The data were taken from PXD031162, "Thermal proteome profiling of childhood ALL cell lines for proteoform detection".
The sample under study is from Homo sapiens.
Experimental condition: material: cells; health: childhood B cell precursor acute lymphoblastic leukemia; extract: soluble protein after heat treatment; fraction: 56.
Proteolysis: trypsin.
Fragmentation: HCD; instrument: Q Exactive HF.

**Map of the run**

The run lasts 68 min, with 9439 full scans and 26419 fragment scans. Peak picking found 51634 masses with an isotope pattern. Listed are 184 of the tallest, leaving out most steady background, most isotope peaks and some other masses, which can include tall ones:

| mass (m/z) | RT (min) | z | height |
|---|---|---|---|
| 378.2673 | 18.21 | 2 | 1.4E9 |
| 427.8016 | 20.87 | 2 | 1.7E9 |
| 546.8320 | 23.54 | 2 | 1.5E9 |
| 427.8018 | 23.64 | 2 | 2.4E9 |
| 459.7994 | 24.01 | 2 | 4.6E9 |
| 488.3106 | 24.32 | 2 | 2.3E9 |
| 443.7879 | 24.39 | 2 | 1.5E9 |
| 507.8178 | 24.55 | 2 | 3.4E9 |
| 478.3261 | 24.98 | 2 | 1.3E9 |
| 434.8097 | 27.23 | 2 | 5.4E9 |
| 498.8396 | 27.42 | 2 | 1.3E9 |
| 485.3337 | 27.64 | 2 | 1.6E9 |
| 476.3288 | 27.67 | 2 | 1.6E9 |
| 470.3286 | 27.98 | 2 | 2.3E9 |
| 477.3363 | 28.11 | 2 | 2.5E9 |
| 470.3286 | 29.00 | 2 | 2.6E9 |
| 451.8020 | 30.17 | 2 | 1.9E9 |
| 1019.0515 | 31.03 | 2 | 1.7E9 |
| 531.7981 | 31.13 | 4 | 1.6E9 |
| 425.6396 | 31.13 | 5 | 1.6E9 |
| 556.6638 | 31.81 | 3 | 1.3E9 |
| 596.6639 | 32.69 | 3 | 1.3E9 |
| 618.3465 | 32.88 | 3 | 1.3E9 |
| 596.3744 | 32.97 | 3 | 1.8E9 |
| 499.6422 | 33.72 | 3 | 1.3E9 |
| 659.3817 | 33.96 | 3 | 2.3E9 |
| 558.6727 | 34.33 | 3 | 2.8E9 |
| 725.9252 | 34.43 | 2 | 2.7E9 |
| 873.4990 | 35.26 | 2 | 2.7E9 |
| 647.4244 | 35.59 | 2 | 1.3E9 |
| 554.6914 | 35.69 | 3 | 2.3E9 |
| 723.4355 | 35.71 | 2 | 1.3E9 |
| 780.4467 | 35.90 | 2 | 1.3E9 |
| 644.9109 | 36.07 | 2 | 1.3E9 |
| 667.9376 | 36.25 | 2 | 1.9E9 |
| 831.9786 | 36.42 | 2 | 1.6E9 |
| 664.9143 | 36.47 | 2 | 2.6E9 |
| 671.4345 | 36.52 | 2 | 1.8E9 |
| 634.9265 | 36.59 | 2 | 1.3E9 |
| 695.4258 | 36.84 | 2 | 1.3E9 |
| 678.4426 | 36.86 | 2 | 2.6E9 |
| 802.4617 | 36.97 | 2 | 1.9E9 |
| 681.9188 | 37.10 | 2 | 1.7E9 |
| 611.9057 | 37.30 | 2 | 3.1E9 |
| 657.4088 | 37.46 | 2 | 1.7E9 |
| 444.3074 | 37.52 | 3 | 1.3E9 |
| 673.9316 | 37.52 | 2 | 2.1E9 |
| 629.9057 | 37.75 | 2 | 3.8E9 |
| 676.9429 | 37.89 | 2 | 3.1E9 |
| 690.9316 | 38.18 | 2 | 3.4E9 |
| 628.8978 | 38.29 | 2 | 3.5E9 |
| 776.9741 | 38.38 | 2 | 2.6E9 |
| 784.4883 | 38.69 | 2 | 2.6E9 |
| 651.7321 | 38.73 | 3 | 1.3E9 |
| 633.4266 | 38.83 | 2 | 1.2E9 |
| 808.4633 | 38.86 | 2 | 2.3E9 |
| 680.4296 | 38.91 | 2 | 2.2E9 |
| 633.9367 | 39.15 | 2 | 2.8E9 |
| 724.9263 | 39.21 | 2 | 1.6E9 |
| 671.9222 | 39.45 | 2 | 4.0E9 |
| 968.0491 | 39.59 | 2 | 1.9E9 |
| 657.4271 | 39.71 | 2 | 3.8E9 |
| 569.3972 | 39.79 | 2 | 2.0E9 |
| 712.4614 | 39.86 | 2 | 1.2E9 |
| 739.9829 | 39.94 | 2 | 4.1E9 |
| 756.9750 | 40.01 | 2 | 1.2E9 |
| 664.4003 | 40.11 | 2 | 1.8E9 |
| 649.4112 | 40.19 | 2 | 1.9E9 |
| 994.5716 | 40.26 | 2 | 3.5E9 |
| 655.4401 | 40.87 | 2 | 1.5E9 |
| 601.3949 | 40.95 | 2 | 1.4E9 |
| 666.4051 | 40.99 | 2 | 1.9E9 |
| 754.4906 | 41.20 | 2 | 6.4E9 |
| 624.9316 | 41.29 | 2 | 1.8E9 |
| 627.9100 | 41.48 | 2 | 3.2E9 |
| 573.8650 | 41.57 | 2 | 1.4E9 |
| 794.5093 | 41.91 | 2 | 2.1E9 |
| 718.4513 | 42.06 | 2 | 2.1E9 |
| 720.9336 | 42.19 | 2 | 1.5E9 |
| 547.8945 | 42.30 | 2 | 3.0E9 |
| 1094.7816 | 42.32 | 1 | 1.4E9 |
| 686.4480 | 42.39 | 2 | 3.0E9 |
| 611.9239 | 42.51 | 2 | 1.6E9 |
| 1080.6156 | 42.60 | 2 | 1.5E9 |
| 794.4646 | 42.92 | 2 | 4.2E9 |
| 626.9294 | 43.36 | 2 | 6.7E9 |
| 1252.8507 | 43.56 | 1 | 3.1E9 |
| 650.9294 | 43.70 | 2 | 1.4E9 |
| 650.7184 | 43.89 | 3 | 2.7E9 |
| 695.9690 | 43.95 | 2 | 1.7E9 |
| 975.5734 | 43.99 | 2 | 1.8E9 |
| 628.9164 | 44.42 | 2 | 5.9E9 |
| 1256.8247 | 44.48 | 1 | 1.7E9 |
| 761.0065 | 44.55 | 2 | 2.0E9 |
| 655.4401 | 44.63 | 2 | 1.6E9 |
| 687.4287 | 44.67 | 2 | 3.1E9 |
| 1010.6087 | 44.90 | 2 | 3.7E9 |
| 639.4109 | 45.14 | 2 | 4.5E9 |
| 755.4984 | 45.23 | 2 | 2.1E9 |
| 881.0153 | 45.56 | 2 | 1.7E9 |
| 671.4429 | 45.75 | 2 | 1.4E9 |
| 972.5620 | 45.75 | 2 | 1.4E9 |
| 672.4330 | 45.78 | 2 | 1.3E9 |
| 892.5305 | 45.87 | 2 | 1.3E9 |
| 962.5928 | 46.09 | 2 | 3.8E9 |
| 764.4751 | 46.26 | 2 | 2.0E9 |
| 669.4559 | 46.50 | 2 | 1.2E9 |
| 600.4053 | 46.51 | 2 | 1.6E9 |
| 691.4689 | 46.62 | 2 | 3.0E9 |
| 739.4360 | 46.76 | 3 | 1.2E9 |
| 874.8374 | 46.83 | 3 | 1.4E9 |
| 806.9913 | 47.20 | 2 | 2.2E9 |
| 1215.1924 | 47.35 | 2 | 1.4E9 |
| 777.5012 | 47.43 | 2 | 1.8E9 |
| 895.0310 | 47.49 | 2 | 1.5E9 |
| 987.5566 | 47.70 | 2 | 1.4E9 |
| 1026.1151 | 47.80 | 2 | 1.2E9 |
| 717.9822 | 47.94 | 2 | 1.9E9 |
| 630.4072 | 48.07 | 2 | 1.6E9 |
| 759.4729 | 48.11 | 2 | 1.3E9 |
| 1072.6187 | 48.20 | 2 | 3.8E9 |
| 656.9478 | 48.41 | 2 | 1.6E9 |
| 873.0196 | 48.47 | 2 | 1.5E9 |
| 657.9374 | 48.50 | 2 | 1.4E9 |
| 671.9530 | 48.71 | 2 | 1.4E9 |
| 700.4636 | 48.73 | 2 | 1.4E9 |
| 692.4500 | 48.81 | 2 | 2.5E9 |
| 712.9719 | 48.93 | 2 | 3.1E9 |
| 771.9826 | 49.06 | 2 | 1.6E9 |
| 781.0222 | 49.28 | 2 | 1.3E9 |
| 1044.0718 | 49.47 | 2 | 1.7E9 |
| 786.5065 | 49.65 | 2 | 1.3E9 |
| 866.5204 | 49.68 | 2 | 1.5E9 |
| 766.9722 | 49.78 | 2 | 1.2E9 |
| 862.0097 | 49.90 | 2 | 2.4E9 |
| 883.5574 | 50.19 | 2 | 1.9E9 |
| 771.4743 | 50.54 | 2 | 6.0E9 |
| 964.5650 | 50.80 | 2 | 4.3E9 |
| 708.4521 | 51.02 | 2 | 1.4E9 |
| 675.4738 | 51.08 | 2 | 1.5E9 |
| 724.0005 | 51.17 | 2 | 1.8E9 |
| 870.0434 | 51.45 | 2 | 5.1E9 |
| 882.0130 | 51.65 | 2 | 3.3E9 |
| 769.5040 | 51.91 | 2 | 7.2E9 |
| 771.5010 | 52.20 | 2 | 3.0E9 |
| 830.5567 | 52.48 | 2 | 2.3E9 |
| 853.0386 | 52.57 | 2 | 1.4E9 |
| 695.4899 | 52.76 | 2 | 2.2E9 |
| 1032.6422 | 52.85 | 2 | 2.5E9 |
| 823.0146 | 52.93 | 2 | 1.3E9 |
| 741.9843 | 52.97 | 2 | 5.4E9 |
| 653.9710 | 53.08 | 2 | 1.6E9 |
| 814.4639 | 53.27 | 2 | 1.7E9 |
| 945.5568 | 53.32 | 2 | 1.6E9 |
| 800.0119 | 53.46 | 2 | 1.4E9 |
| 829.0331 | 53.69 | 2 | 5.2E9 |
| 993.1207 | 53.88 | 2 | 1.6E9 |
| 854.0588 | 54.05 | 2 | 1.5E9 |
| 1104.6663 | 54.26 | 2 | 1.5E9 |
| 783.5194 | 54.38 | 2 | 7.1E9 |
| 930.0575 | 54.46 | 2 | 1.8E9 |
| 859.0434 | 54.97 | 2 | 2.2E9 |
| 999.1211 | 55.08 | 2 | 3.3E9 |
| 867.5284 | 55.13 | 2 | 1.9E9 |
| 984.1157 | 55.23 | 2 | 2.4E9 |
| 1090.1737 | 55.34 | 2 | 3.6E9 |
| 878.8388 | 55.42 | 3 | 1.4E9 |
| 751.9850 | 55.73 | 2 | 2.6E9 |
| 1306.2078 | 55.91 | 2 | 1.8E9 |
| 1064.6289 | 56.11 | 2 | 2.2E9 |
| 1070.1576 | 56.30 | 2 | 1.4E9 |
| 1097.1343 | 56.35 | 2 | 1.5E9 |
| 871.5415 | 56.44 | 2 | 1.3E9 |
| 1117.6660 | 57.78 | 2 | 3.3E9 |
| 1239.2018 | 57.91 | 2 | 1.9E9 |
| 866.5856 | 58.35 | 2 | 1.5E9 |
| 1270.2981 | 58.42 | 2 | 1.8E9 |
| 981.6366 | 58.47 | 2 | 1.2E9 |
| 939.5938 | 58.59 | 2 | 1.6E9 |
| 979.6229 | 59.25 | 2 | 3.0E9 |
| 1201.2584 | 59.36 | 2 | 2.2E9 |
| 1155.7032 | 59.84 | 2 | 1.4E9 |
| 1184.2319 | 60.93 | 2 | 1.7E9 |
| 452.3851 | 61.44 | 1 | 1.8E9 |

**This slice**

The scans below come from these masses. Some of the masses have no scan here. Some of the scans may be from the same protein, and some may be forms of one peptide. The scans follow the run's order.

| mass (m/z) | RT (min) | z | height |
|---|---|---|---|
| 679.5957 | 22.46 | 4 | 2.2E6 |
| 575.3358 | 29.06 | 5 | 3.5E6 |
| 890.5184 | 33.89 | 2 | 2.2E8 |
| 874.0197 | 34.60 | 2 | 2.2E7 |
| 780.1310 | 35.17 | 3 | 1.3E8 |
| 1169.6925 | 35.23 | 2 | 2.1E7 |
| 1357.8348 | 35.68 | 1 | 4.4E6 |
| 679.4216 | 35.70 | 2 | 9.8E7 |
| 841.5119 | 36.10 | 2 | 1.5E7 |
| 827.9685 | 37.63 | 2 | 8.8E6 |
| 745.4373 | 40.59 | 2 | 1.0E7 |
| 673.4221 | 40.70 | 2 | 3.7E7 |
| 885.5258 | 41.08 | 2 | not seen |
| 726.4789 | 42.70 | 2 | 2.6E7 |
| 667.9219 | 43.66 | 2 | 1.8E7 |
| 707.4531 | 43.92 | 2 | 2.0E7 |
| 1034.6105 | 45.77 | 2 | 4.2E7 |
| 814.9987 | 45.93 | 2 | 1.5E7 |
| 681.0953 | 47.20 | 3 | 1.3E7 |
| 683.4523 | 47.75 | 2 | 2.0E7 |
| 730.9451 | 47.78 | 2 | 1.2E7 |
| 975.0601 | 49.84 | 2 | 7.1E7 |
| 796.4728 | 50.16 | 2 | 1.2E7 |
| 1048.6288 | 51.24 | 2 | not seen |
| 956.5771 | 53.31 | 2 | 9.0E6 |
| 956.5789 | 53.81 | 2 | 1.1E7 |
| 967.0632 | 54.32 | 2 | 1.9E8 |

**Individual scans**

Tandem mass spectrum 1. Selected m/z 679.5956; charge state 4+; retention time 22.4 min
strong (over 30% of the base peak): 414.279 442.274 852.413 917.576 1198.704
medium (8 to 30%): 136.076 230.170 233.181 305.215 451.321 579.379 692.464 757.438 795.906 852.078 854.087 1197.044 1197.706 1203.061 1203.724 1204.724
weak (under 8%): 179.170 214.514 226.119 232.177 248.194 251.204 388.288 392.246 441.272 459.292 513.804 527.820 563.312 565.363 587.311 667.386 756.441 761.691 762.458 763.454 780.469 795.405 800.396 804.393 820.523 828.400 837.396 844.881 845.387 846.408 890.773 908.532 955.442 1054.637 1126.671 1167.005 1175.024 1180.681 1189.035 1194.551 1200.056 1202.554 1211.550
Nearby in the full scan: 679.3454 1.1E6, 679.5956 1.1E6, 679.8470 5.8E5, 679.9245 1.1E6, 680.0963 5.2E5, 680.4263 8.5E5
Matched peaks: no ion series assigned
Possible peptides: unassigned

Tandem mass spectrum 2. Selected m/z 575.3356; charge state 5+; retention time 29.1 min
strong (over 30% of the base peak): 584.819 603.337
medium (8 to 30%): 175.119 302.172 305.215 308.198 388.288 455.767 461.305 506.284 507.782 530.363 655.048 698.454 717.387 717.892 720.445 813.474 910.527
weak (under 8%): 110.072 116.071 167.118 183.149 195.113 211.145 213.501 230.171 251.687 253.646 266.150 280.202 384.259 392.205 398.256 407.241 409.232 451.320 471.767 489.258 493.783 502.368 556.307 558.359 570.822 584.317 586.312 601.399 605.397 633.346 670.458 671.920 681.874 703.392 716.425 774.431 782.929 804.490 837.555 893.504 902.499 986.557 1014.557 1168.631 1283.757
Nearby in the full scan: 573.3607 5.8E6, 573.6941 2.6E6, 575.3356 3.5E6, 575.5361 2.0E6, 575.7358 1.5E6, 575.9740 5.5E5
Matched peaks: 175.12 y1 +R, 409.23 y3 +PH, 506.28 y4 +P, 253.65 y4(2+), 603.34 y5 +P, 302.17 y5(2+), 716.43 y6 +L, 813.47 y7 +P, 407.24 y7(2+), 910.53 y8 +P, 455.77 y8(2+), 671.92 y9(2+) +K[+304.2071], 720.45 y10(2+) +P, 804.49 y12(2+) +PA, 1014.56 b6, 507.78 b6(2+), 556.31 b7(2+) +P, 1168.63 b8 +G, 584.82 b8(2+), 633.35 b9(2+) +P, 681.87 b10(2+) +P, 717.39 b11(2+) +A, 655.05 b13(3+) +PK[+304.2071], 392.21 y3-NH3, 489.26 y4-NH3, 586.31 y5-NH3, 893.50 y8-NH3, 986.56 a6, 167.12 internal-PP-CO, 183.15 internal-PL-CO, 195.11 internal-PP, 211.15 internal-PL, 266.15 internal-PPA, 308.20 internal-PPL, 502.37 internal-PK[+304.2071]-CO, 530.36 internal-PK[+304.2071], 601.40 internal-APK[+304.2071], 698.45 internal-PAPK[+304.2071], 837.56 internal-PK[+304.2071]PPL, 110.07 imm. H, 305.22 whole tag, 717.89 b11(2+) iso1
Possible peptides:
  [+304.2071]-RPPETEPGPPAPK[+304.2071]PPLPPPHR - 99%
From: Protein PRRC2A (PRRC2A, P48634)

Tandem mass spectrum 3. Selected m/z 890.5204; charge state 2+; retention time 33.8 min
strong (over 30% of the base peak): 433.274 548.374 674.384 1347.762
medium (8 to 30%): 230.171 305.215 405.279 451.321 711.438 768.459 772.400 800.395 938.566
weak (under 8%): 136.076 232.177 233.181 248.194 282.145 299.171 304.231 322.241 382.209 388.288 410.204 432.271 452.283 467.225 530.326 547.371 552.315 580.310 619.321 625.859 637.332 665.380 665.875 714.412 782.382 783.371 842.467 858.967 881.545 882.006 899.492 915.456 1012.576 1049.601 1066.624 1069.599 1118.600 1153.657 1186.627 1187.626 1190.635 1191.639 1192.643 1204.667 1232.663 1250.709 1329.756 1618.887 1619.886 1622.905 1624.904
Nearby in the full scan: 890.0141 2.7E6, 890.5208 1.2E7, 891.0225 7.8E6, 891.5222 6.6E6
Matched peaks: 451.32 y1 +K[+304.2071], 548.37 y2 +P, 711.44 y3 +Y, 768.46 y4 +G, 881.55 y5 +L, 938.57 y6 +G, 1066.62 y7 +Q, 1153.66 y8 +S, 1250.71 y9 +P, 625.86 y9(2+), 1347.76 y10 +P, 674.38 y10(2+), 433.27 b1 +[+304.2071]-Q, 530.33 b2 +P, 714.41 b4 +PS, 842.47 b5 +Q, 899.49 b6 +G, 1012.58 b7 +L, 1069.60 b8 +G, 1232.66 b9 +Y, 1049.60 y7-NH3, 1329.76 y10-H2O, 665.38 y10-H2O(2+), 665.88 y10-NH3(2+), 405.28 a1, 1204.67 a9, 882.01 p-NH3(2+), 282.15 internal-PPS, 299.17 internal-QGL, 410.20 internal-PPSQ, 467.23 internal-PPSQG, 580.31 internal-PPSQGL, 136.08 imm. Y, 305.22 whole tag
Possible peptides:
  [+304.2071]-QPPSQGLGYPK[+304.2071] - 99%
From: Protein PRRC2A (PRRC2A, P48634)

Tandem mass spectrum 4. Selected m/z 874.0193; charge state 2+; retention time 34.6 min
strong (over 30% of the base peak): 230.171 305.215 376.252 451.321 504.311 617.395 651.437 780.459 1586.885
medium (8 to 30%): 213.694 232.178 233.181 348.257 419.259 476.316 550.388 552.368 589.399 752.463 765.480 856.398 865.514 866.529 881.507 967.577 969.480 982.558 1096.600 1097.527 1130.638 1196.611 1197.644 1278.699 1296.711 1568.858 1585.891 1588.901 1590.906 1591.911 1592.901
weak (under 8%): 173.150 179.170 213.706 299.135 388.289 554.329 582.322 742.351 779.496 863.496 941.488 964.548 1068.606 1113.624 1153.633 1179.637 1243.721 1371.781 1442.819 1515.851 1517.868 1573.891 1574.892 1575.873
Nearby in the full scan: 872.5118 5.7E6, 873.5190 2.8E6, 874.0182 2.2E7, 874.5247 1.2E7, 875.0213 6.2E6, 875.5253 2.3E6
Matched peaks: 451.32 y1 +K[+304.2071], 550.39 y2 +V, 651.44 y3 +T, 765.48 y4 +N, 866.53 y5 +T, 967.58 y6 +T, 1130.64 y7 +Y, 1243.72 y8 +L, 1371.78 y9 +Q, 376.25 b1 +[+304.2071]-A, 504.31 b2 +Q, 617.40 b3 +L, 780.46 b4 +Y, 881.51 b5 +T, 982.56 b6 +T, 1096.60 b7 +N, 1197.64 b8 +T, 1296.71 b9 +V, 863.50 b5-H2O, 964.55 b6-H2O, 1179.64 b8-H2O, 1278.70 b9-H2O, 348.26 a1, 476.32 a2, 589.40 a3, 752.46 a4, 1068.61 a7, 305.22 whole tag
Possible peptides:
  [+304.2071]-AQLYTTNTVK[+304.2071] - 99%
From: RecQ-like DNA helicase BLM (BLM, P54132)
Probable second peptide in the scan: [+304.2071]-NYC[+57.0215]NIQVTK[+304.2071] (2+, m/z 874.49): 552.37 y2, 582.32 b2, 742.35 b3, 779.50 y4, 856.40 b4, 969.48 b5, 1196.61 b7

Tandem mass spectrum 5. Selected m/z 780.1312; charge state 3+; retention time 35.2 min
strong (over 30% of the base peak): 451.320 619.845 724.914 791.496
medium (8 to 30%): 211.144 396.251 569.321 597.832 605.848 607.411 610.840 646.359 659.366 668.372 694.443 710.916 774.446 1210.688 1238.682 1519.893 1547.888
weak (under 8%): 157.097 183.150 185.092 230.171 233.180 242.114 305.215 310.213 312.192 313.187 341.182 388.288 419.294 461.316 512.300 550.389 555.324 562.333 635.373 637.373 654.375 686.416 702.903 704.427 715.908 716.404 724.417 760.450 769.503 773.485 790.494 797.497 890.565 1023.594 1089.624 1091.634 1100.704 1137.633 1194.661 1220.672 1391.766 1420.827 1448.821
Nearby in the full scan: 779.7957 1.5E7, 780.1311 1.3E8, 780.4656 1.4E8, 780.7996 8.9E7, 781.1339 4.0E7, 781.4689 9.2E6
Matched peaks: 451.32 y1 +K[+304.2071], 550.39 y2 +V, 607.41 y3 +G, 694.44 y4 +S, 791.50 y5 +P, 396.25 y5(2+), 890.57 y6 +V, 1100.70 y8 +PL, 461.32 b1 +[+304.2071]-R, 797.50 b5, 1023.59 b7 +PE, 512.30 b7(2+), 1137.63 b8 +N, 569.32 b8(2+), 1238.68 b9 +T, 619.85 b9(2+), 668.37 b10(2+) +P, 1448.82 b11 +L, 724.91 b11(2+), 1547.89 b12 +V, 774.45 b12(2+), 773.49 y5-H2O, 1220.67 b9-H2O, 610.84 b9-H2O(2+), 659.37 b10-H2O(2+), 715.91 b11-H2O(2+), 716.40 b11-NH3(2+), 769.50 a5, 1210.69 a9, 1420.83 a11, 1519.89 a12, 157.10 internal-GV, 183.15 internal-PL-CO, 185.09 internal-PS, 211.14 internal-PL, 242.11 internal-PSG, 310.21 internal-PLV, 312.19 internal-TPL, 341.18 internal-VPSG, 305.22 whole tag
Possible peptides:
  [+304.2071]-RPPAAPENTPLVPSGVK[+304.2071] - 99%
From: Protein PRRC2A (PRRC2A, P48634)

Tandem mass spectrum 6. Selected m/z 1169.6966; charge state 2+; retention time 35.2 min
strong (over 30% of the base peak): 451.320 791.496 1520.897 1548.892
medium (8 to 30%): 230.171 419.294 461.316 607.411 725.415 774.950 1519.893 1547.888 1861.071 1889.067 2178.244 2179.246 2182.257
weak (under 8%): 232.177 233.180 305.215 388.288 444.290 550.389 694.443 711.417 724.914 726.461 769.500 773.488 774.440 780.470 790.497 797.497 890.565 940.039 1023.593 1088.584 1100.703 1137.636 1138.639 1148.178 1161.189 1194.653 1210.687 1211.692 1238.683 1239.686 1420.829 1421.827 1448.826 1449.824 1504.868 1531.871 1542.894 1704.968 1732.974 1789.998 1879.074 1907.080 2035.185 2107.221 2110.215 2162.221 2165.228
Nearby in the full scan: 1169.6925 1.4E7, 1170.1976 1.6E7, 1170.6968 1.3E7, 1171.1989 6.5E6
The same neutral mass as scan 5, at another charge and at about the same time. The peaks in common include scan 5's b12, y1, y2, y3, y4, y5, y6 and y8.
Matched peaks: 451.32 y1 +K[+304.2071], 550.39 y2 +V, 607.41 y3 +G, 694.44 y4 +S, 791.50 y5 +P, 890.57 y6 +V, 1100.70 y8 +PL, 461.32 b1 +[+304.2071]-R, 726.46 b4 +PPA, 797.50 b5 +A, 1023.59 b7 +PE, 1137.64 b8 +N, 1238.68 b9 +T, 1448.83 b11 +PL, 724.91 b11(2+), 1547.89 b12 +V, 773.49 y5-H2O, 780.47 b5-NH3, 769.50 a5, 1210.69 a9, 1420.83 a11, 1519.89 a12, 1161.19 p-NH3(2+), 305.22 whole tag, 1138.64 b8 iso1, 1239.69 b9 iso1, 1421.83 a11 iso1, 1449.82 b11 iso1
Possible peptides:
  [+304.2071]-RPPAAPENTPLVPSGVK[+304.2071] - 99%
From: Protein PRRC2A (PRRC2A, P48634)

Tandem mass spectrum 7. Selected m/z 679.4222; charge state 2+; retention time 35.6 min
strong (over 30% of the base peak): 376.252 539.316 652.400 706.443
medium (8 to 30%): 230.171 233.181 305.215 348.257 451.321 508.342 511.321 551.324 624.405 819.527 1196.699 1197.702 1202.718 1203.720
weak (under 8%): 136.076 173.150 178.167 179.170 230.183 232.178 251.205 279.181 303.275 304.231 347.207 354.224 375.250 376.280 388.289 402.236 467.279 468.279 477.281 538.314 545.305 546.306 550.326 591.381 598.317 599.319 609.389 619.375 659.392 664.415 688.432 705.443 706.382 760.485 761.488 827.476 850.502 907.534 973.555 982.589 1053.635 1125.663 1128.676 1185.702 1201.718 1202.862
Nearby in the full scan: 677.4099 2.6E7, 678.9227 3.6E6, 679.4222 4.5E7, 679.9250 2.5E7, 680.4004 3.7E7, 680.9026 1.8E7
Matched peaks: 451.32 y1 +K[+304.2071], 508.34 y2 +G, 609.39 y3 +T, 706.44 y4 +P, 819.53 y5 +L, 982.59 y6 +Y, 376.25 b1 +[+304.2071]-A, 539.32 b2 +Y, 652.40 b3 +L, 850.50 b5 +PT, 591.38 y3-H2O, 688.43 y4-H2O, 348.26 a1, 511.32 a2, 624.41 a3, 136.08 imm. Y, 305.22 whole tag
Possible peptides:
  [+304.2071]-AYLPTGK[+304.2071] - 99%
From: Ubiquitin-like-conjugating enzyme ATG3 (ATG3, Q9NT62)

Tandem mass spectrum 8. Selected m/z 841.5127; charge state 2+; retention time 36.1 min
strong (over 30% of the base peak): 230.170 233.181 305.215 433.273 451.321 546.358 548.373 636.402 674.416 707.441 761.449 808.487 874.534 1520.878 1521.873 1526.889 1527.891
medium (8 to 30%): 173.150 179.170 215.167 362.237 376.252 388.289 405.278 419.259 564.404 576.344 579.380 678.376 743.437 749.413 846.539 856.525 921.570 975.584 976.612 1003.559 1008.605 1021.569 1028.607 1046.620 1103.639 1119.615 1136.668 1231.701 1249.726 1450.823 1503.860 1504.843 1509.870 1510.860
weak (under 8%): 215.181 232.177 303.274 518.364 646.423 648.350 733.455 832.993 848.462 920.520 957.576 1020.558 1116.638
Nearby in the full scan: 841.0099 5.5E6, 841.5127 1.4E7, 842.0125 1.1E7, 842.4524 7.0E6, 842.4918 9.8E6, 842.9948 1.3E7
Matched peaks: 451.32 y1 +K[+304.2071], 579.38 y2 +Q, 636.40 y3 +G, 707.44 y4 +A, 808.49 y5 +T, 921.57 y6 +I, 1008.61 y7 +S, 1136.67 y8 +Q, 362.24 b1 +[+304.2071]-G, 433.27 b2 +A, 546.36 b3 +L, 674.42 b4 +Q, 761.45 b5 +S, 874.53 b6 +I, 975.58 b7 +T, 1046.62 b8 +A, 1103.64 b9 +G, 1231.70 b10 +Q, 743.44 b5-H2O, 856.53 b6-H2O, 957.58 b7-H2O, 1028.61 b8-H2O, 405.28 a2, 518.36 a3, 646.42 a4, 733.46 a5, 846.54 a6, 832.99 p-NH3(2+), 305.22 whole tag
Possible peptides:
  [+304.2071]-GALQSITAGQK[+304.2071] - 99%
From: Lysine-specific demethylase 4A (KDM4A, O75164)

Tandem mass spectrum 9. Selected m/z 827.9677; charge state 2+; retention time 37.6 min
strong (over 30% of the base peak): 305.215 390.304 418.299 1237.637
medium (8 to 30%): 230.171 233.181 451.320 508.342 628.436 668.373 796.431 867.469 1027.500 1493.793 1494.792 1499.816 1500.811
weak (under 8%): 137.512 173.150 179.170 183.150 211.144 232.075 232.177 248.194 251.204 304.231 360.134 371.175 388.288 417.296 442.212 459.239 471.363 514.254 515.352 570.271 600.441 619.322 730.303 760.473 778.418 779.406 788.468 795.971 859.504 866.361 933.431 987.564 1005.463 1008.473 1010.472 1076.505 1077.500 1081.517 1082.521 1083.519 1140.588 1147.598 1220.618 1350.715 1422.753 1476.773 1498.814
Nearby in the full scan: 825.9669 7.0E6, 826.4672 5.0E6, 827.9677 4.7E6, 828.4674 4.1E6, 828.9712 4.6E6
Matched peaks: 451.32 y1 +K[+304.2071], 508.34 y2 +G, 668.37 y3 +C[+57.0215], 796.43 y4 +Q, 867.47 y5 +A, 1027.50 y6 +C[+57.0215], 514.25 y6(2+), 1140.59 y7 +I, 1237.64 y8 +P, 619.32 y8(2+), 418.30 b1 +[+304.2071]-L, 515.35 b2 +P, 628.44 b3 +I, 788.47 b4 +C[+57.0215], 859.50 b5 +A, 987.56 b6 +Q, 1147.60 b7 +C[+57.0215], 778.42 y4-H2O, 779.41 y4-NH3, 1010.47 y6-NH3, 1220.62 y8-NH3, 390.30 a1, 600.44 a3, 760.47 a4, 183.15 internal-PI-CO, 211.14 internal-PI, 232.08 internal-C[+57.0215]A, 360.13 internal-C[+57.0215]AQ, 371.18 internal-PIC[+57.0215], 442.21 internal-PIC[+57.0215]A, 570.27 internal-PIC[+57.0215]AQ, 730.30 internal-PIC[+57.0215]AQC[+57.0215], 305.22 whole tag
Possible peptides:
  [+304.2071]-LPIC[+57.0215]AQC[+57.0215]GK[+304.2071] - 99%
From: Zinc finger protein 330 (ZNF330, Q9Y3S2)

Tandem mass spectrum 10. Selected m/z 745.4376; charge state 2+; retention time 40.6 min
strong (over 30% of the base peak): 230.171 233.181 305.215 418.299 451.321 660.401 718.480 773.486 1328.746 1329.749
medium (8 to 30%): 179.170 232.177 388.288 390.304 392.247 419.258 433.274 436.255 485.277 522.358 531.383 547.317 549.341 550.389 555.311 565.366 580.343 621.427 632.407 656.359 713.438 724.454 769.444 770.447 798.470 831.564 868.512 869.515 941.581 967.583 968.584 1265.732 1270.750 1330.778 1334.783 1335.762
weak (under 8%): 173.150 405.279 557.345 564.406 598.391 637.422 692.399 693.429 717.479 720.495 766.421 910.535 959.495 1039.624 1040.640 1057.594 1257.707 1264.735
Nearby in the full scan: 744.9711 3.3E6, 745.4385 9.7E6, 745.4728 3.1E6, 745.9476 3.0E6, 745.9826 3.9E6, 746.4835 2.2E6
Matched peaks: 451.32 y1 +K[+304.2071], 550.39 y2 +V, 637.42 y3 +S, 724.45 y4 +S, 910.54 y5 +W, 1057.59 y6 +F, 433.27 b1 +[+304.2071]-Q, 580.34 b2 +F, 766.42 b3 +W, 405.28 a1, 305.22 whole tag
Possible peptides:
  [+304.2071]-QFWSSVK[+304.2071] - 99%
From: PAX3- and PAX7-binding protein 1 (PAXBP1, Q9Y5B6)
Probable second peptide in the scan: [+304.2071]-SYTLVVAK[+304.2071] (2+, m/z 744.97): 522.36 y2, 555.31 b2, 621.43 y3, 656.36 b3, 720.50 y4, 769.44 b4, 868.51 b5, 967.58 b6

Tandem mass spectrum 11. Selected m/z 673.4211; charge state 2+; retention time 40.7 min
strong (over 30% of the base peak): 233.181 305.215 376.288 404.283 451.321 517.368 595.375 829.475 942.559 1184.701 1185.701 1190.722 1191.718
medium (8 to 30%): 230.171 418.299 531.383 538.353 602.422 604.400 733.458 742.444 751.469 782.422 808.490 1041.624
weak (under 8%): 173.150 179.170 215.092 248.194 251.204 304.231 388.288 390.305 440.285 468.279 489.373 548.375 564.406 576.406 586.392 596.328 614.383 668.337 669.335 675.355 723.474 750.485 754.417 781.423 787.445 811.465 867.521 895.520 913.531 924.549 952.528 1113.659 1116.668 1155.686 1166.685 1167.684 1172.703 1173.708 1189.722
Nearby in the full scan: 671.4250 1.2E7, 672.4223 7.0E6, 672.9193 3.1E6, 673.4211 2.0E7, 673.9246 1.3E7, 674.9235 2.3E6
Matched peaks: 451.32 y1 +K[+304.2071], 538.35 y2 +S, 595.38 y3 +G, 742.44 y4 +F, 829.48 y5 +S, 418.30 b1 +[+304.2071]-L, 517.37 b2 +V, 604.40 b3 +S, 751.47 b4 +F, 808.49 b5 +G, 895.52 b6 +S, 811.47 y5-H2O, 586.39 b3-H2O, 733.46 b4-H2O, 390.31 a1, 489.37 a2, 576.41 a3, 723.47 a4, 305.22 whole tag
Possible peptides:
  [+304.2071]-LVSFGSK[+304.2071] - 60%

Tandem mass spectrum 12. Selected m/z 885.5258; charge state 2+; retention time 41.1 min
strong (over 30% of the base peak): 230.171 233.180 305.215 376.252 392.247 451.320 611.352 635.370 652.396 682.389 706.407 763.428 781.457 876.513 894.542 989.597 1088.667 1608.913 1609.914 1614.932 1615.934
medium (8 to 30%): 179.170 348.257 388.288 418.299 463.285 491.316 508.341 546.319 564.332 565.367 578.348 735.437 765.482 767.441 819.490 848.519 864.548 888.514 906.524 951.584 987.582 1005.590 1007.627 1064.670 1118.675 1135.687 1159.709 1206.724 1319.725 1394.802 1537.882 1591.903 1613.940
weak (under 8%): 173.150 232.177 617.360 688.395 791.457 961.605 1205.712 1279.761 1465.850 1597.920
Matched peaks: 451.32 y1 +K[+304.2071], 611.35 y2 +C[+57.0215], 682.39 y3 +A, 781.46 y4 +V, 894.54 y5 +L, 1007.63 y6 +L, 1135.69 y7 +Q, 1206.72 y8 +A, 1394.80 y10 +ST, 376.25 b1 +[+304.2071]-A, 463.29 b2 +S, 564.33 b3 +T, 635.37 b4 +A, 763.43 b5 +Q, 876.51 b6 +L, 989.60 b7 +L, 1088.67 b8 +V, 1159.71 b9 +A, 1319.73 b10 +C[+57.0215], 546.32 b3-H2O, 617.36 b4-H2O, 348.26 a1, 735.44 a5, 848.52 a6, 961.61 a7, 305.22 whole tag
Possible peptides:
  [+304.2071]-ASTAQLLVAC[+57.0215]K[+304.2071] - 99%
From: Talin-1 (TLN1, Q9Y490) (or a close relative)

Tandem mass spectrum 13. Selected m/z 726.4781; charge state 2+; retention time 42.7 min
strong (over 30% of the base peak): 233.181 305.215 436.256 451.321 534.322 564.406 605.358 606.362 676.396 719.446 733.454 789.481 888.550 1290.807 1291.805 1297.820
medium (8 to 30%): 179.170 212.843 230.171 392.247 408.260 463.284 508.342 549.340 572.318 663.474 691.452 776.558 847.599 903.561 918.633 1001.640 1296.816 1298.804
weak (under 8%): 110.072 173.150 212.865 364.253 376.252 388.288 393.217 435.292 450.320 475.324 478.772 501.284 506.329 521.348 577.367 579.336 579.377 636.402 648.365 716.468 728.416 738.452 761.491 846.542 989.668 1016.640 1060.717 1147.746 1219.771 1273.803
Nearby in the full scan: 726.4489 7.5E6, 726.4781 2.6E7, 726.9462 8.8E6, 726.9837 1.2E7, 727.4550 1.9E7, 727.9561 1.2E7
Matched peaks: 451.32 y1 +K[+304.2071], 564.41 y2 +L, 663.47 y3 +V, 776.56 y4 +L, 847.60 y5 +A, 918.63 y6 +A, 989.67 y7 +A, 1060.72 y8 +A, 392.25 b1 +[+304.2071]-S, 463.28 b2 +A, 534.32 b3 +A, 605.36 b4 +A, 676.40 b5 +A, 789.48 b6 +L, 888.55 b7 +V, 1001.64 b8 +L, 364.25 a1, 435.29 a2, 506.33 a3, 577.37 a4, 761.49 a6, 305.22 whole tag
Possible peptides:
  [+304.2071]-SAAAALVLK[+304.2071] - 99%
From: Talin-1 (TLN1, Q9Y490)

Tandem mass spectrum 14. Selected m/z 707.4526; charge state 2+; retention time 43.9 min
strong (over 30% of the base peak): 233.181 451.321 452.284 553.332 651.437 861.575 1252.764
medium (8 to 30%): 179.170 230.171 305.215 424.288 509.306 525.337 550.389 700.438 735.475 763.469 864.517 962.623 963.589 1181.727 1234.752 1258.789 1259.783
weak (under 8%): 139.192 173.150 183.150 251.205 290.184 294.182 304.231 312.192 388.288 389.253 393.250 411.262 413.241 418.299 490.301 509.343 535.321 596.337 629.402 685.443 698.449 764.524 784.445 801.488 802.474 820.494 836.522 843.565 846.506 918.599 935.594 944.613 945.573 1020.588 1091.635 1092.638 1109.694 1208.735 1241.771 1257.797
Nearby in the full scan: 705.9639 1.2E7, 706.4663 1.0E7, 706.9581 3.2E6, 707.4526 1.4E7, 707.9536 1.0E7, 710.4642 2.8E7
Matched peaks: 451.32 y1 +K[+304.2071], 550.39 y2 +V, 651.44 y3 +T, 764.52 y4 +L, 861.58 y5 +P, 962.62 y6 +T, 452.28 b1 +[+304.2071]-F, 553.33 b2 +T, 763.47 b4 +PL, 864.52 b5 +T, 963.59 b6 +V, 843.57 y5-H2O, 944.61 y6-H2O, 535.32 b2-H2O, 846.51 b5-H2O, 945.57 b6-H2O, 424.29 a1, 525.34 a2, 735.48 a4, 836.52 a5, 935.59 a6, 698.45 p-H2O(2+), 294.18 internal-TPL-H2O, 312.19 internal-TPL, 411.26 internal-PLTV, 413.24 internal-TPLT, 305.22 whole tag
Possible peptides:
  [+304.2071]-FTPLTVK[+304.2071] - 99%
From: Eukaryotic translation initiation factor 3 subunit F (EIF3F, O00303)

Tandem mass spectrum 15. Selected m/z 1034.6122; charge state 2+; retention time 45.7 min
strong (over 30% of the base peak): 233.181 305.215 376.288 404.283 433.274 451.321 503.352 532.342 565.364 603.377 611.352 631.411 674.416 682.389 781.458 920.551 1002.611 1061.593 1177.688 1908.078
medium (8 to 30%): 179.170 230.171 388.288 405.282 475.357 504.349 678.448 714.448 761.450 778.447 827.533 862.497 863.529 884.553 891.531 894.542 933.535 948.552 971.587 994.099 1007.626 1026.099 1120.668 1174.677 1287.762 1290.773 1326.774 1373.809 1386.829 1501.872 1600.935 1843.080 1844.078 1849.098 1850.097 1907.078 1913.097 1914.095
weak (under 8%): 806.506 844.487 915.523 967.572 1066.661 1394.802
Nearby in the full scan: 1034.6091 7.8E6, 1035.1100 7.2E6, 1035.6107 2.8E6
Against scan 12, this peptide measures about 298.17 Da heavier. Recurring here: scan 12's y1, y2, y3, y4, y5, y6 and y10. Moved by the same mass: scan 12's b1 to 674.42 (b4 here), b2 to 761.45 (b5 here), b3 to 862.50 (b6 here), b4 to 933.54 (b7 here), b5 to 1061.59 (b8 here).
Matched peaks: 451.32 y1 +K[+304.2071], 611.35 y2 +C[+57.0215], 682.39 y3 +A, 781.46 y4 +V, 894.54 y5 +L, 1007.63 y6 +L, 1394.80 y10, 433.27 b1 +[+304.2071]-Q, 532.34 b2 +V, 603.38 b3 +A, 674.42 b4 +A, 761.45 b5 +S, 862.50 b6 +T, 933.54 b7 +A, 1061.59 b8 +Q, 1174.68 b9 +L, 1287.76 b10 +L, 1386.83 b11 +V, 844.49 b6-H2O, 915.52 b7-H2O, 405.28 a1, 504.35 a2, 1026.10 p-NH3(2+), 305.22 whole tag
Possible peptides:
  [+304.2071]-QVAASTAQLLVAC[+57.0215]K[+304.2071] - 99%
From: Talin-1 (TLN1, Q9Y490) (or a close relative)

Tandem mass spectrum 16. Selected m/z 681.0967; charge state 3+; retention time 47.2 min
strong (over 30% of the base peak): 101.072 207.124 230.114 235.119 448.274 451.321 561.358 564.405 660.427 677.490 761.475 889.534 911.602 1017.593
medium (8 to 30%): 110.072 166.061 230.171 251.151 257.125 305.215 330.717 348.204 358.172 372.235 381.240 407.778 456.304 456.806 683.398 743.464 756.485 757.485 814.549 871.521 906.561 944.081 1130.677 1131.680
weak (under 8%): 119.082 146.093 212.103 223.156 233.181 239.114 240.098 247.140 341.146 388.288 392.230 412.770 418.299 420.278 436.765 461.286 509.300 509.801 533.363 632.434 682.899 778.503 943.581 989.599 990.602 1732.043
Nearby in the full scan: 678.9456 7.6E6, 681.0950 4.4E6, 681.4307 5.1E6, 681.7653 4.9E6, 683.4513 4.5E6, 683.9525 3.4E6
Matched peaks: 451.32 y1 +K[+304.2071], 564.41 y2 +L, 677.49 y3 +L, 814.55 y4 +H, 407.78 y4(2+), 911.60 y5 +P, 456.30 y5(2+), 461.29 y9(3+), 448.27 b1 +[+304.2071]-E[+14.0157], 561.36 b2 +L, 660.43 b3 +V, 761.48 b4 +T, 889.53 b5 +Q, 1017.59 b6 +Q, 1130.68 b7 +L, 682.90 b9(2+) +PH, 743.46 b4-H2O, 871.52 b5-H2O, 420.28 a1, 533.36 a2, 632.43 a3, 989.60 a6, 207.12 internal-PH-CO, 212.10 internal-TQ-H2O, 223.16 internal-HL-CO, 230.11 internal-TQ, 235.12 internal-PH, 251.15 internal-HL, 257.13 internal-QQ, 348.20 internal-LPH, 358.17 internal-TQQ, 101.07 imm. Q, 110.07 imm. H, 305.22 whole tag, 456.81 y5(2+) iso1, 990.60 a6 iso1, 1131.68 b7 iso1
Possible peptides:
  [+304.2071]-E[+14.0157]LVTQQLPHLLK[+304.2071] - 90%
From: Protein S100-A13 (S100A13, Q99584)

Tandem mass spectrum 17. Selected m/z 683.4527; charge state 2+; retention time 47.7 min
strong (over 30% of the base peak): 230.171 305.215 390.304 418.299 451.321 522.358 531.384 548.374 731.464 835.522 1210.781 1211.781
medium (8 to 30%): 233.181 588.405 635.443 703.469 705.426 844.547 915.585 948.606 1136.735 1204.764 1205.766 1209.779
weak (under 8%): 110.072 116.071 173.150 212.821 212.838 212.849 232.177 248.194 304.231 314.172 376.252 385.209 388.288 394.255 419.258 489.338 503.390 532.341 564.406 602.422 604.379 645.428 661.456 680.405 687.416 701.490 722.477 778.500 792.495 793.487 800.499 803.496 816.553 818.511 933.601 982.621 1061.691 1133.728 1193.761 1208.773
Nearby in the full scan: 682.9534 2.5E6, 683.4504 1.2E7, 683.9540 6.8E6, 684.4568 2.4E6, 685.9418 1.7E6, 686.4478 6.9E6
Matched peaks: 451.32 y1 +K[+304.2071], 522.36 y2 +A, 635.44 y3 +L, 778.50 y4 +E[+14.0157], 835.52 y5 +G, 948.61 y6 +I, 418.30 b1 +[+304.2071]-L, 531.38 b2 +I, 588.41 b3 +G, 731.46 b4 +E[+14.0157], 844.55 b5 +L, 915.59 b6 +A, 390.30 a1, 503.39 a2, 703.47 a4, 816.55 a5, 314.17 internal-IGE[+14.0157], 385.21 internal-GE[+14.0157]LA, 305.22 whole tag
Possible peptides:
  [+304.2071]-LIGE[+14.0157]LAK[+304.2071] - 90%
From: Protein S100-A13 (S100A13, Q99584)

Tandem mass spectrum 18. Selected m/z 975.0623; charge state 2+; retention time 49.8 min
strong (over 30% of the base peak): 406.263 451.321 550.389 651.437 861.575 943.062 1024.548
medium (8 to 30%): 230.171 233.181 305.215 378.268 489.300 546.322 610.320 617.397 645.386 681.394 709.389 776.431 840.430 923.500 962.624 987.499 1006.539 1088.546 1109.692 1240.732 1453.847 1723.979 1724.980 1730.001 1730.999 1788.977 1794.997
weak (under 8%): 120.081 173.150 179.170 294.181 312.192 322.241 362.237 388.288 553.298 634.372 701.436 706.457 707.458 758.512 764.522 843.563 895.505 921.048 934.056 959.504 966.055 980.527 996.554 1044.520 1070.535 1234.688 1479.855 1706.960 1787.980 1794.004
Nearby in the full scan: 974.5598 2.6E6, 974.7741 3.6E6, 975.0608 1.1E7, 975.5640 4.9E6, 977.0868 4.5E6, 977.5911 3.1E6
Compared with scan 14, the neutral mass is about 535.22 Da heavier. The peaks in common include that scan's y1, y2, y3, y4, y5 and y6. Moved by the same mass: that scan's b1 to 987.50 (b6 here), b2 to 1088.55 (b7 here).
Matched peaks: 451.32 y1 +K[+304.2071], 550.39 y2 +V, 651.44 y3 +T, 764.52 y4 +L, 861.58 y5 +P, 962.62 y6 +T, 1109.69 y7 +F, 1240.73 y8 +M, 406.26 b1 +[+304.2071]-T, 553.30 b2 +M[+15.9949], 610.32 b3 +G, 709.39 b4 +V, 840.43 b5 +M, 987.50 b6 +F, 1088.55 b7 +T, 843.56 y5-H2O, 1479.86 y11-CH4SO, 489.30 b2-CH4SO, 546.32 b3-CH4SO, 645.39 b4-CH4SO, 776.43 b5-CH4SO, 923.50 b6-CH4SO, 1024.55 b7-CH4SO, 1070.54 b7-H2O, 1234.69 b9-CH4SO, 378.27 a1, 681.39 a4, 959.50 a6, 943.06 p-CH4SO(2+), 966.06 p-H2O(2+), 294.18 internal-TPL-H2O, 312.19 internal-TPL, 120.08 imm. F, 305.22 whole tag
Possible peptides:
  [+304.2071]-TM[+15.9949]GVMFTPLTVK[+304.2071] - 99%
From: Eukaryotic translation initiation factor 3 subunit F (EIF3F, O00303)

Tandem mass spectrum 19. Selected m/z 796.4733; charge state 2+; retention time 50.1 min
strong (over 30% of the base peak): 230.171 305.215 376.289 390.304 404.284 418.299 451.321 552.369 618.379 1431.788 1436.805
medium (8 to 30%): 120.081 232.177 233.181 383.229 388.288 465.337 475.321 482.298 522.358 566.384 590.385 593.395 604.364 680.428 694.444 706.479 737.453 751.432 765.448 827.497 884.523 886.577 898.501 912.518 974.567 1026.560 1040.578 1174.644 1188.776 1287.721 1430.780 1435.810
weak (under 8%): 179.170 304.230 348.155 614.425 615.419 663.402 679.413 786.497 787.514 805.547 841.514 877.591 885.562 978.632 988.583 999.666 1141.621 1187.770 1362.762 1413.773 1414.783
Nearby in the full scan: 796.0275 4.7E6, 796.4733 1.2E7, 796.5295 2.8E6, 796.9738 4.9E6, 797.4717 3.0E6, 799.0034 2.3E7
Matched peaks: 451.32 y1 +K[+304.2071], 552.37 y2 +T, 680.43 y3 +Q, 827.50 y4 +F, 974.57 y5 +F, 1174.64 y7 +GE[+14.0157], 418.30 b1 +[+304.2071]-L, 475.32 b2 +G, 618.38 b3 +E[+14.0157], 765.45 b4 +F, 912.52 b5 +F, 1040.58 b6 +Q, 1141.62 b7 +T, 663.40 y3-NH3, 390.30 a1, 590.39 a3, 737.45 a4, 884.52 a5, 348.16 internal-GE[+14.0157]F, 120.08 imm. F, 305.22 whole tag
Possible peptides:
  [+304.2071]-LGE[+14.0157]FFQTK[+304.2071] - 90%
From: 116 kDa U5 small nuclear ribonucleoprotein component (EFTUD2, Q15029)

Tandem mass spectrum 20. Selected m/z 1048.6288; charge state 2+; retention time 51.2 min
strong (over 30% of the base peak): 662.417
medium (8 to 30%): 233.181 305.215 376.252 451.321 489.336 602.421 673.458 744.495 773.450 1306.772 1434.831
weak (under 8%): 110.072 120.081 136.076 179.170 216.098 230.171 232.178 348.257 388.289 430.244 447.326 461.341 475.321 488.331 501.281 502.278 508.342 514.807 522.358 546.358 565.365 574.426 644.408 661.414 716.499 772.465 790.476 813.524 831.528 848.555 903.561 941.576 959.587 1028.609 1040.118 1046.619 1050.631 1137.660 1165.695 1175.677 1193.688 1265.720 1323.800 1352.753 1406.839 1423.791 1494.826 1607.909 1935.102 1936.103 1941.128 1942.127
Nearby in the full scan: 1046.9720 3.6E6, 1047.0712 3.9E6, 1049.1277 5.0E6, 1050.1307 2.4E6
Matched peaks: 451.32 y1 +K[+304.2071], 508.34 y2 +G, 565.37 y3 +G, 662.42 y4 +P, 790.48 y5 +Q, 903.56 y6 +L, 1050.63 y7 +F, 1137.66 y8 +S, 1265.72 y9 +Q, 1352.75 y10 +S, 1423.79 y11 +A, 1494.83 y12 +A, 1607.91 y13 +I, 376.25 b1 +[+304.2071]-A, 489.34 b2 +L, 602.42 b3 +I, 673.46 b4 +A, 744.50 b5 +A, 831.53 b6 +S, 959.59 b7 +Q, 1046.62 b8 +S, 1193.69 b9 +F, 1306.77 b10 +L, 1434.83 b11 +Q, 644.41 y4-H2O, 773.45 y5-NH3, 813.52 b6-H2O, 941.58 b7-H2O, 1028.61 b8-H2O, 1175.68 b9-H2O, 348.26 a1, 461.34 a2, 574.43 a3, 716.50 a5, 1165.70 a9, 1406.84 a11, 1040.12 p-NH3(2+), 216.10 internal-SQ, 120.08 imm. F, 305.22 whole tag
Possible peptides:
  [+304.2071]-ALIAASQSFLQPGGK[+304.2071] - 99%
From: Talin-1 (TLN1, Q9Y490)

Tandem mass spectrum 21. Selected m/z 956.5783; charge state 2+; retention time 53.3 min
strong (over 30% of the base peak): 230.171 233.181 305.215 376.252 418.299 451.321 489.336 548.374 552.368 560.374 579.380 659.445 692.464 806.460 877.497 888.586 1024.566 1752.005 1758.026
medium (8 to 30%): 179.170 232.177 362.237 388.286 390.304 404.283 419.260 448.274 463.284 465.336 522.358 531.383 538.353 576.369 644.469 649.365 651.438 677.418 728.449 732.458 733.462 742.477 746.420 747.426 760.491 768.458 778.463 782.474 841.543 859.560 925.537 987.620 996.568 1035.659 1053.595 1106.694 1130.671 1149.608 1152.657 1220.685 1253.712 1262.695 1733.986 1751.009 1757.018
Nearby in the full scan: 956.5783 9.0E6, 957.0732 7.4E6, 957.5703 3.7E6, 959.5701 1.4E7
Matched peaks: 451.32 y1 +K[+304.2071], 552.37 y2 +T, 651.44 y3 +V, 782.47 y4 +M, 925.54 y5 +E[+14.0157], 1053.60 y6 +Q, 1152.66 y7 +V, 1253.71 y8 +T, 376.25 b1 +[+304.2071]-A, 489.34 b2 +I, 560.37 b3 +A, 659.45 b4 +V, 760.49 b5 +T, 859.56 b6 +V, 987.62 b7 +Q, 1130.67 b8 +E[+14.0157], 742.48 b5-H2O, 841.54 b6-H2O, 305.22 whole tag
Possible peptides:
  [+304.2071]-AIAVTVQE[+14.0157]MVTK[+304.2071] - 90%
From: Talin-1 (TLN1, Q9Y490)

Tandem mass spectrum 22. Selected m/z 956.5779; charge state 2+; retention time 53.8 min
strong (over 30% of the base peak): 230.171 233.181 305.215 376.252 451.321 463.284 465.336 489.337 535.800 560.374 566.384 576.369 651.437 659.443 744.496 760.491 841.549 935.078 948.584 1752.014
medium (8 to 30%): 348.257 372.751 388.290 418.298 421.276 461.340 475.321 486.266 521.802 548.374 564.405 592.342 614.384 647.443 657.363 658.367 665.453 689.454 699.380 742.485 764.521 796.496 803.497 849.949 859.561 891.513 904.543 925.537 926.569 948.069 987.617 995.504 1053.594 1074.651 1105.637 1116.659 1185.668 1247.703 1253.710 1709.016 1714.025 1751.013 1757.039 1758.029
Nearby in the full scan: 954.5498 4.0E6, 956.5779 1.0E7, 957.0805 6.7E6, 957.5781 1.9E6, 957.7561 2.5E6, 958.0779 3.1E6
The same neutral mass and time as scan 21, whose b4, b5, b6, b7, y3, y5, y6 and y8 are here too. So it is probably the same peptide, though this scan can't settle it alone.
Matched peaks: no ion series assigned
Possible peptides: no confident match

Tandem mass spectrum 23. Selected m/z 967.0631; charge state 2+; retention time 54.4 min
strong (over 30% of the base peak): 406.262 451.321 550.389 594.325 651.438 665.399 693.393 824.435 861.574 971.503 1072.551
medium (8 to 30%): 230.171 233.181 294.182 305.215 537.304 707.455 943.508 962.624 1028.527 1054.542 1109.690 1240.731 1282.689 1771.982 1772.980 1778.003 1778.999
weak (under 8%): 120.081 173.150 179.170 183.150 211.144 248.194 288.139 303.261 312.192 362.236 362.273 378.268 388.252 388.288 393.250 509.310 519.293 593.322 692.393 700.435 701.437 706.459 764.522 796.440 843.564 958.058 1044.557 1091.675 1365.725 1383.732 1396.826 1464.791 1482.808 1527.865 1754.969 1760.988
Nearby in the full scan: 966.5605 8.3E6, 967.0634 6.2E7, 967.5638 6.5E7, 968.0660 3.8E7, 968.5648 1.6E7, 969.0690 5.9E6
Compared with scan 18, the neutral mass is about 16.00 Da lighter. Recurring here: scan 18's y1, y2, y3, y4, y5, y6, y7 and y8. Moved by the same mass: scan 18's b2 to 537.30, b3 to 594.33, b4 to 693.39, b5 to 824.44, b6 to 971.50.
Matched peaks: 451.32 y1 +K[+304.2071], 550.39 y2 +V, 651.44 y3 +T, 764.52 y4 +L, 861.57 y5 +P, 962.62 y6 +T, 1109.69 y7 +F, 1240.73 y8 +M, 1396.83 y10 +GV, 1527.87 y11 +M, 406.26 b1 +[+304.2071]-T, 537.30 b2 +M, 594.33 b3 +G, 693.39 b4 +V, 824.44 b5 +M, 971.50 b6 +F, 1072.55 b7 +T, 1282.69 b9 +PL, 1383.73 b10 +T, 1482.81 b11 +V, 843.56 y5-H2O, 1091.68 y7-H2O, 519.29 b2-H2O, 1054.54 b7-H2O, 1365.73 b10-H2O, 1464.79 b11-H2O, 378.27 a1, 509.31 a2, 665.40 a4, 796.44 a5, 943.51 a6, 1044.56 a7, 958.06 p-H2O(2+), 183.15 internal-PL-CO, 211.14 internal-PL, 288.14 internal-MGV, 294.18 internal-TPL-H2O, 312.19 internal-TPL, 120.08 imm. F, 305.22 whole tag
Possible peptides:
  [+304.2071]-TMGVMFTPLTVK[+304.2071] - 99%
From: Eukaryotic translation initiation factor 3 subunit F (EIF3F, O00303)

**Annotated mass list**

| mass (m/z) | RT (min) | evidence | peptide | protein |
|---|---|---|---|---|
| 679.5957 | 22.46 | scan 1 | unlabelled | - |
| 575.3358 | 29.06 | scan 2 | [+304.2071]-RPPETEPGPPAPK[+304.2071]PPLPPPHR | PRRC2A |
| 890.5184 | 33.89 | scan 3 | [+304.2071]-QPPSQGLGYPK[+304.2071] | PRRC2A |
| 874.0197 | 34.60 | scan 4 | [+304.2071]-AQLYTTNTVK[+304.2071] | BLM |
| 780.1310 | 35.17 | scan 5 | [+304.2071]-RPPAAPENTPLVPSGVK[+304.2071] | PRRC2A |
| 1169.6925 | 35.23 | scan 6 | [+304.2071]-RPPAAPENTPLVPSGVK[+304.2071] | PRRC2A |
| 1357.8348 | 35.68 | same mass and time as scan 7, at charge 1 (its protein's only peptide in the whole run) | [+304.2071]-AYLPTGK[+304.2071] | ATG3 (rests on one peptide) |
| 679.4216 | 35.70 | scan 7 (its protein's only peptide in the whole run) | [+304.2071]-AYLPTGK[+304.2071] | ATG3 (rests on one peptide) |
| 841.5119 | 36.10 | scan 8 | [+304.2071]-GALQSITAGQK[+304.2071] | KDM4A |
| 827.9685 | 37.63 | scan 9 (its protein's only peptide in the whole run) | [+304.2071]-LPIC[+57.0215]AQC[+57.0215]GK[+304.2071] | ZNF330 (rests on one peptide) |
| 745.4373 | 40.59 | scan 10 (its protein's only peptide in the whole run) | [+304.2071]-QFWSSVK[+304.2071] | PAXBP1 (rests on one peptide) |
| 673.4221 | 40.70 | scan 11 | [+304.2071]-LVSFGSK[+304.2071] (uncertain) | - |
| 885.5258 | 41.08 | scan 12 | [+304.2071]-ASTAQLLVAC[+57.0215]K[+304.2071] | TLN1 (or a close relative) |
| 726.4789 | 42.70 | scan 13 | [+304.2071]-SAAAALVLK[+304.2071] | TLN1 |
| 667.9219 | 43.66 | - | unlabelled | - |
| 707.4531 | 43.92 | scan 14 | [+304.2071]-FTPLTVK[+304.2071] | EIF3F |
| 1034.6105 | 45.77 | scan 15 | [+304.2071]-QVAASTAQLLVAC[+57.0215]K[+304.2071] | TLN1 (or a close relative) |
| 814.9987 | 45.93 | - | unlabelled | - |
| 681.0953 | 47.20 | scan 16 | [+304.2071]-E[+14.0157]LVTQQLPHLLK[+304.2071] | S100A13 |
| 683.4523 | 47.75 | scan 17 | [+304.2071]-LIGE[+14.0157]LAK[+304.2071] | S100A13 |
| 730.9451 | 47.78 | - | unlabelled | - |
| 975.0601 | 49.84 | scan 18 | [+304.2071]-TM[+15.9949]GVMFTPLTVK[+304.2071] | EIF3F |
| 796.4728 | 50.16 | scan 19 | [+304.2071]-LGE[+14.0157]FFQTK[+304.2071] | EFTUD2 |
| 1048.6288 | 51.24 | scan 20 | [+304.2071]-ALIAASQSFLQPGGK[+304.2071] | TLN1 |
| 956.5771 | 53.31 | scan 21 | [+304.2071]-AIAVTVQE[+14.0157]MVTK[+304.2071] | TLN1 |
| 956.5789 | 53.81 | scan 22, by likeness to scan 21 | [+304.2071]-AIAVTVQE[+14.0157]MVTK[+304.2071] | TLN1 |
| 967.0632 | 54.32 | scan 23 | [+304.2071]-TMGVMFTPLTVK[+304.2071] | EIF3F |

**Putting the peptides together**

- Scans 2, 3, 5 and 6: 3 peptides of Protein PRRC2A (PRRC2A, P48634). These scans cover residues 124-140, 397-417 and 628-638 of its 2157 residues.
- Scans 12, 13, 15, 20 and 21: 5 peptides of Talin-1 (TLN1, Q9Y490). These scans cover residues 677-685, 985-999, 1863-1874 and 2430-2443 of its 2541 residues. 2 of the peptides could also come from a close relative.
- Scans 14, 18 and 23: 2 peptides of Eukaryotic translation initiation factor 3 subunit F (EIF3F, O00303). These scans cover residues 227-238 of its 357 residues.
- Scans 16 and 17: 2 peptides of Protein S100-A13 (S100A13, Q99584). These scans cover residues 40-51 and 79-85 of its 98 residues.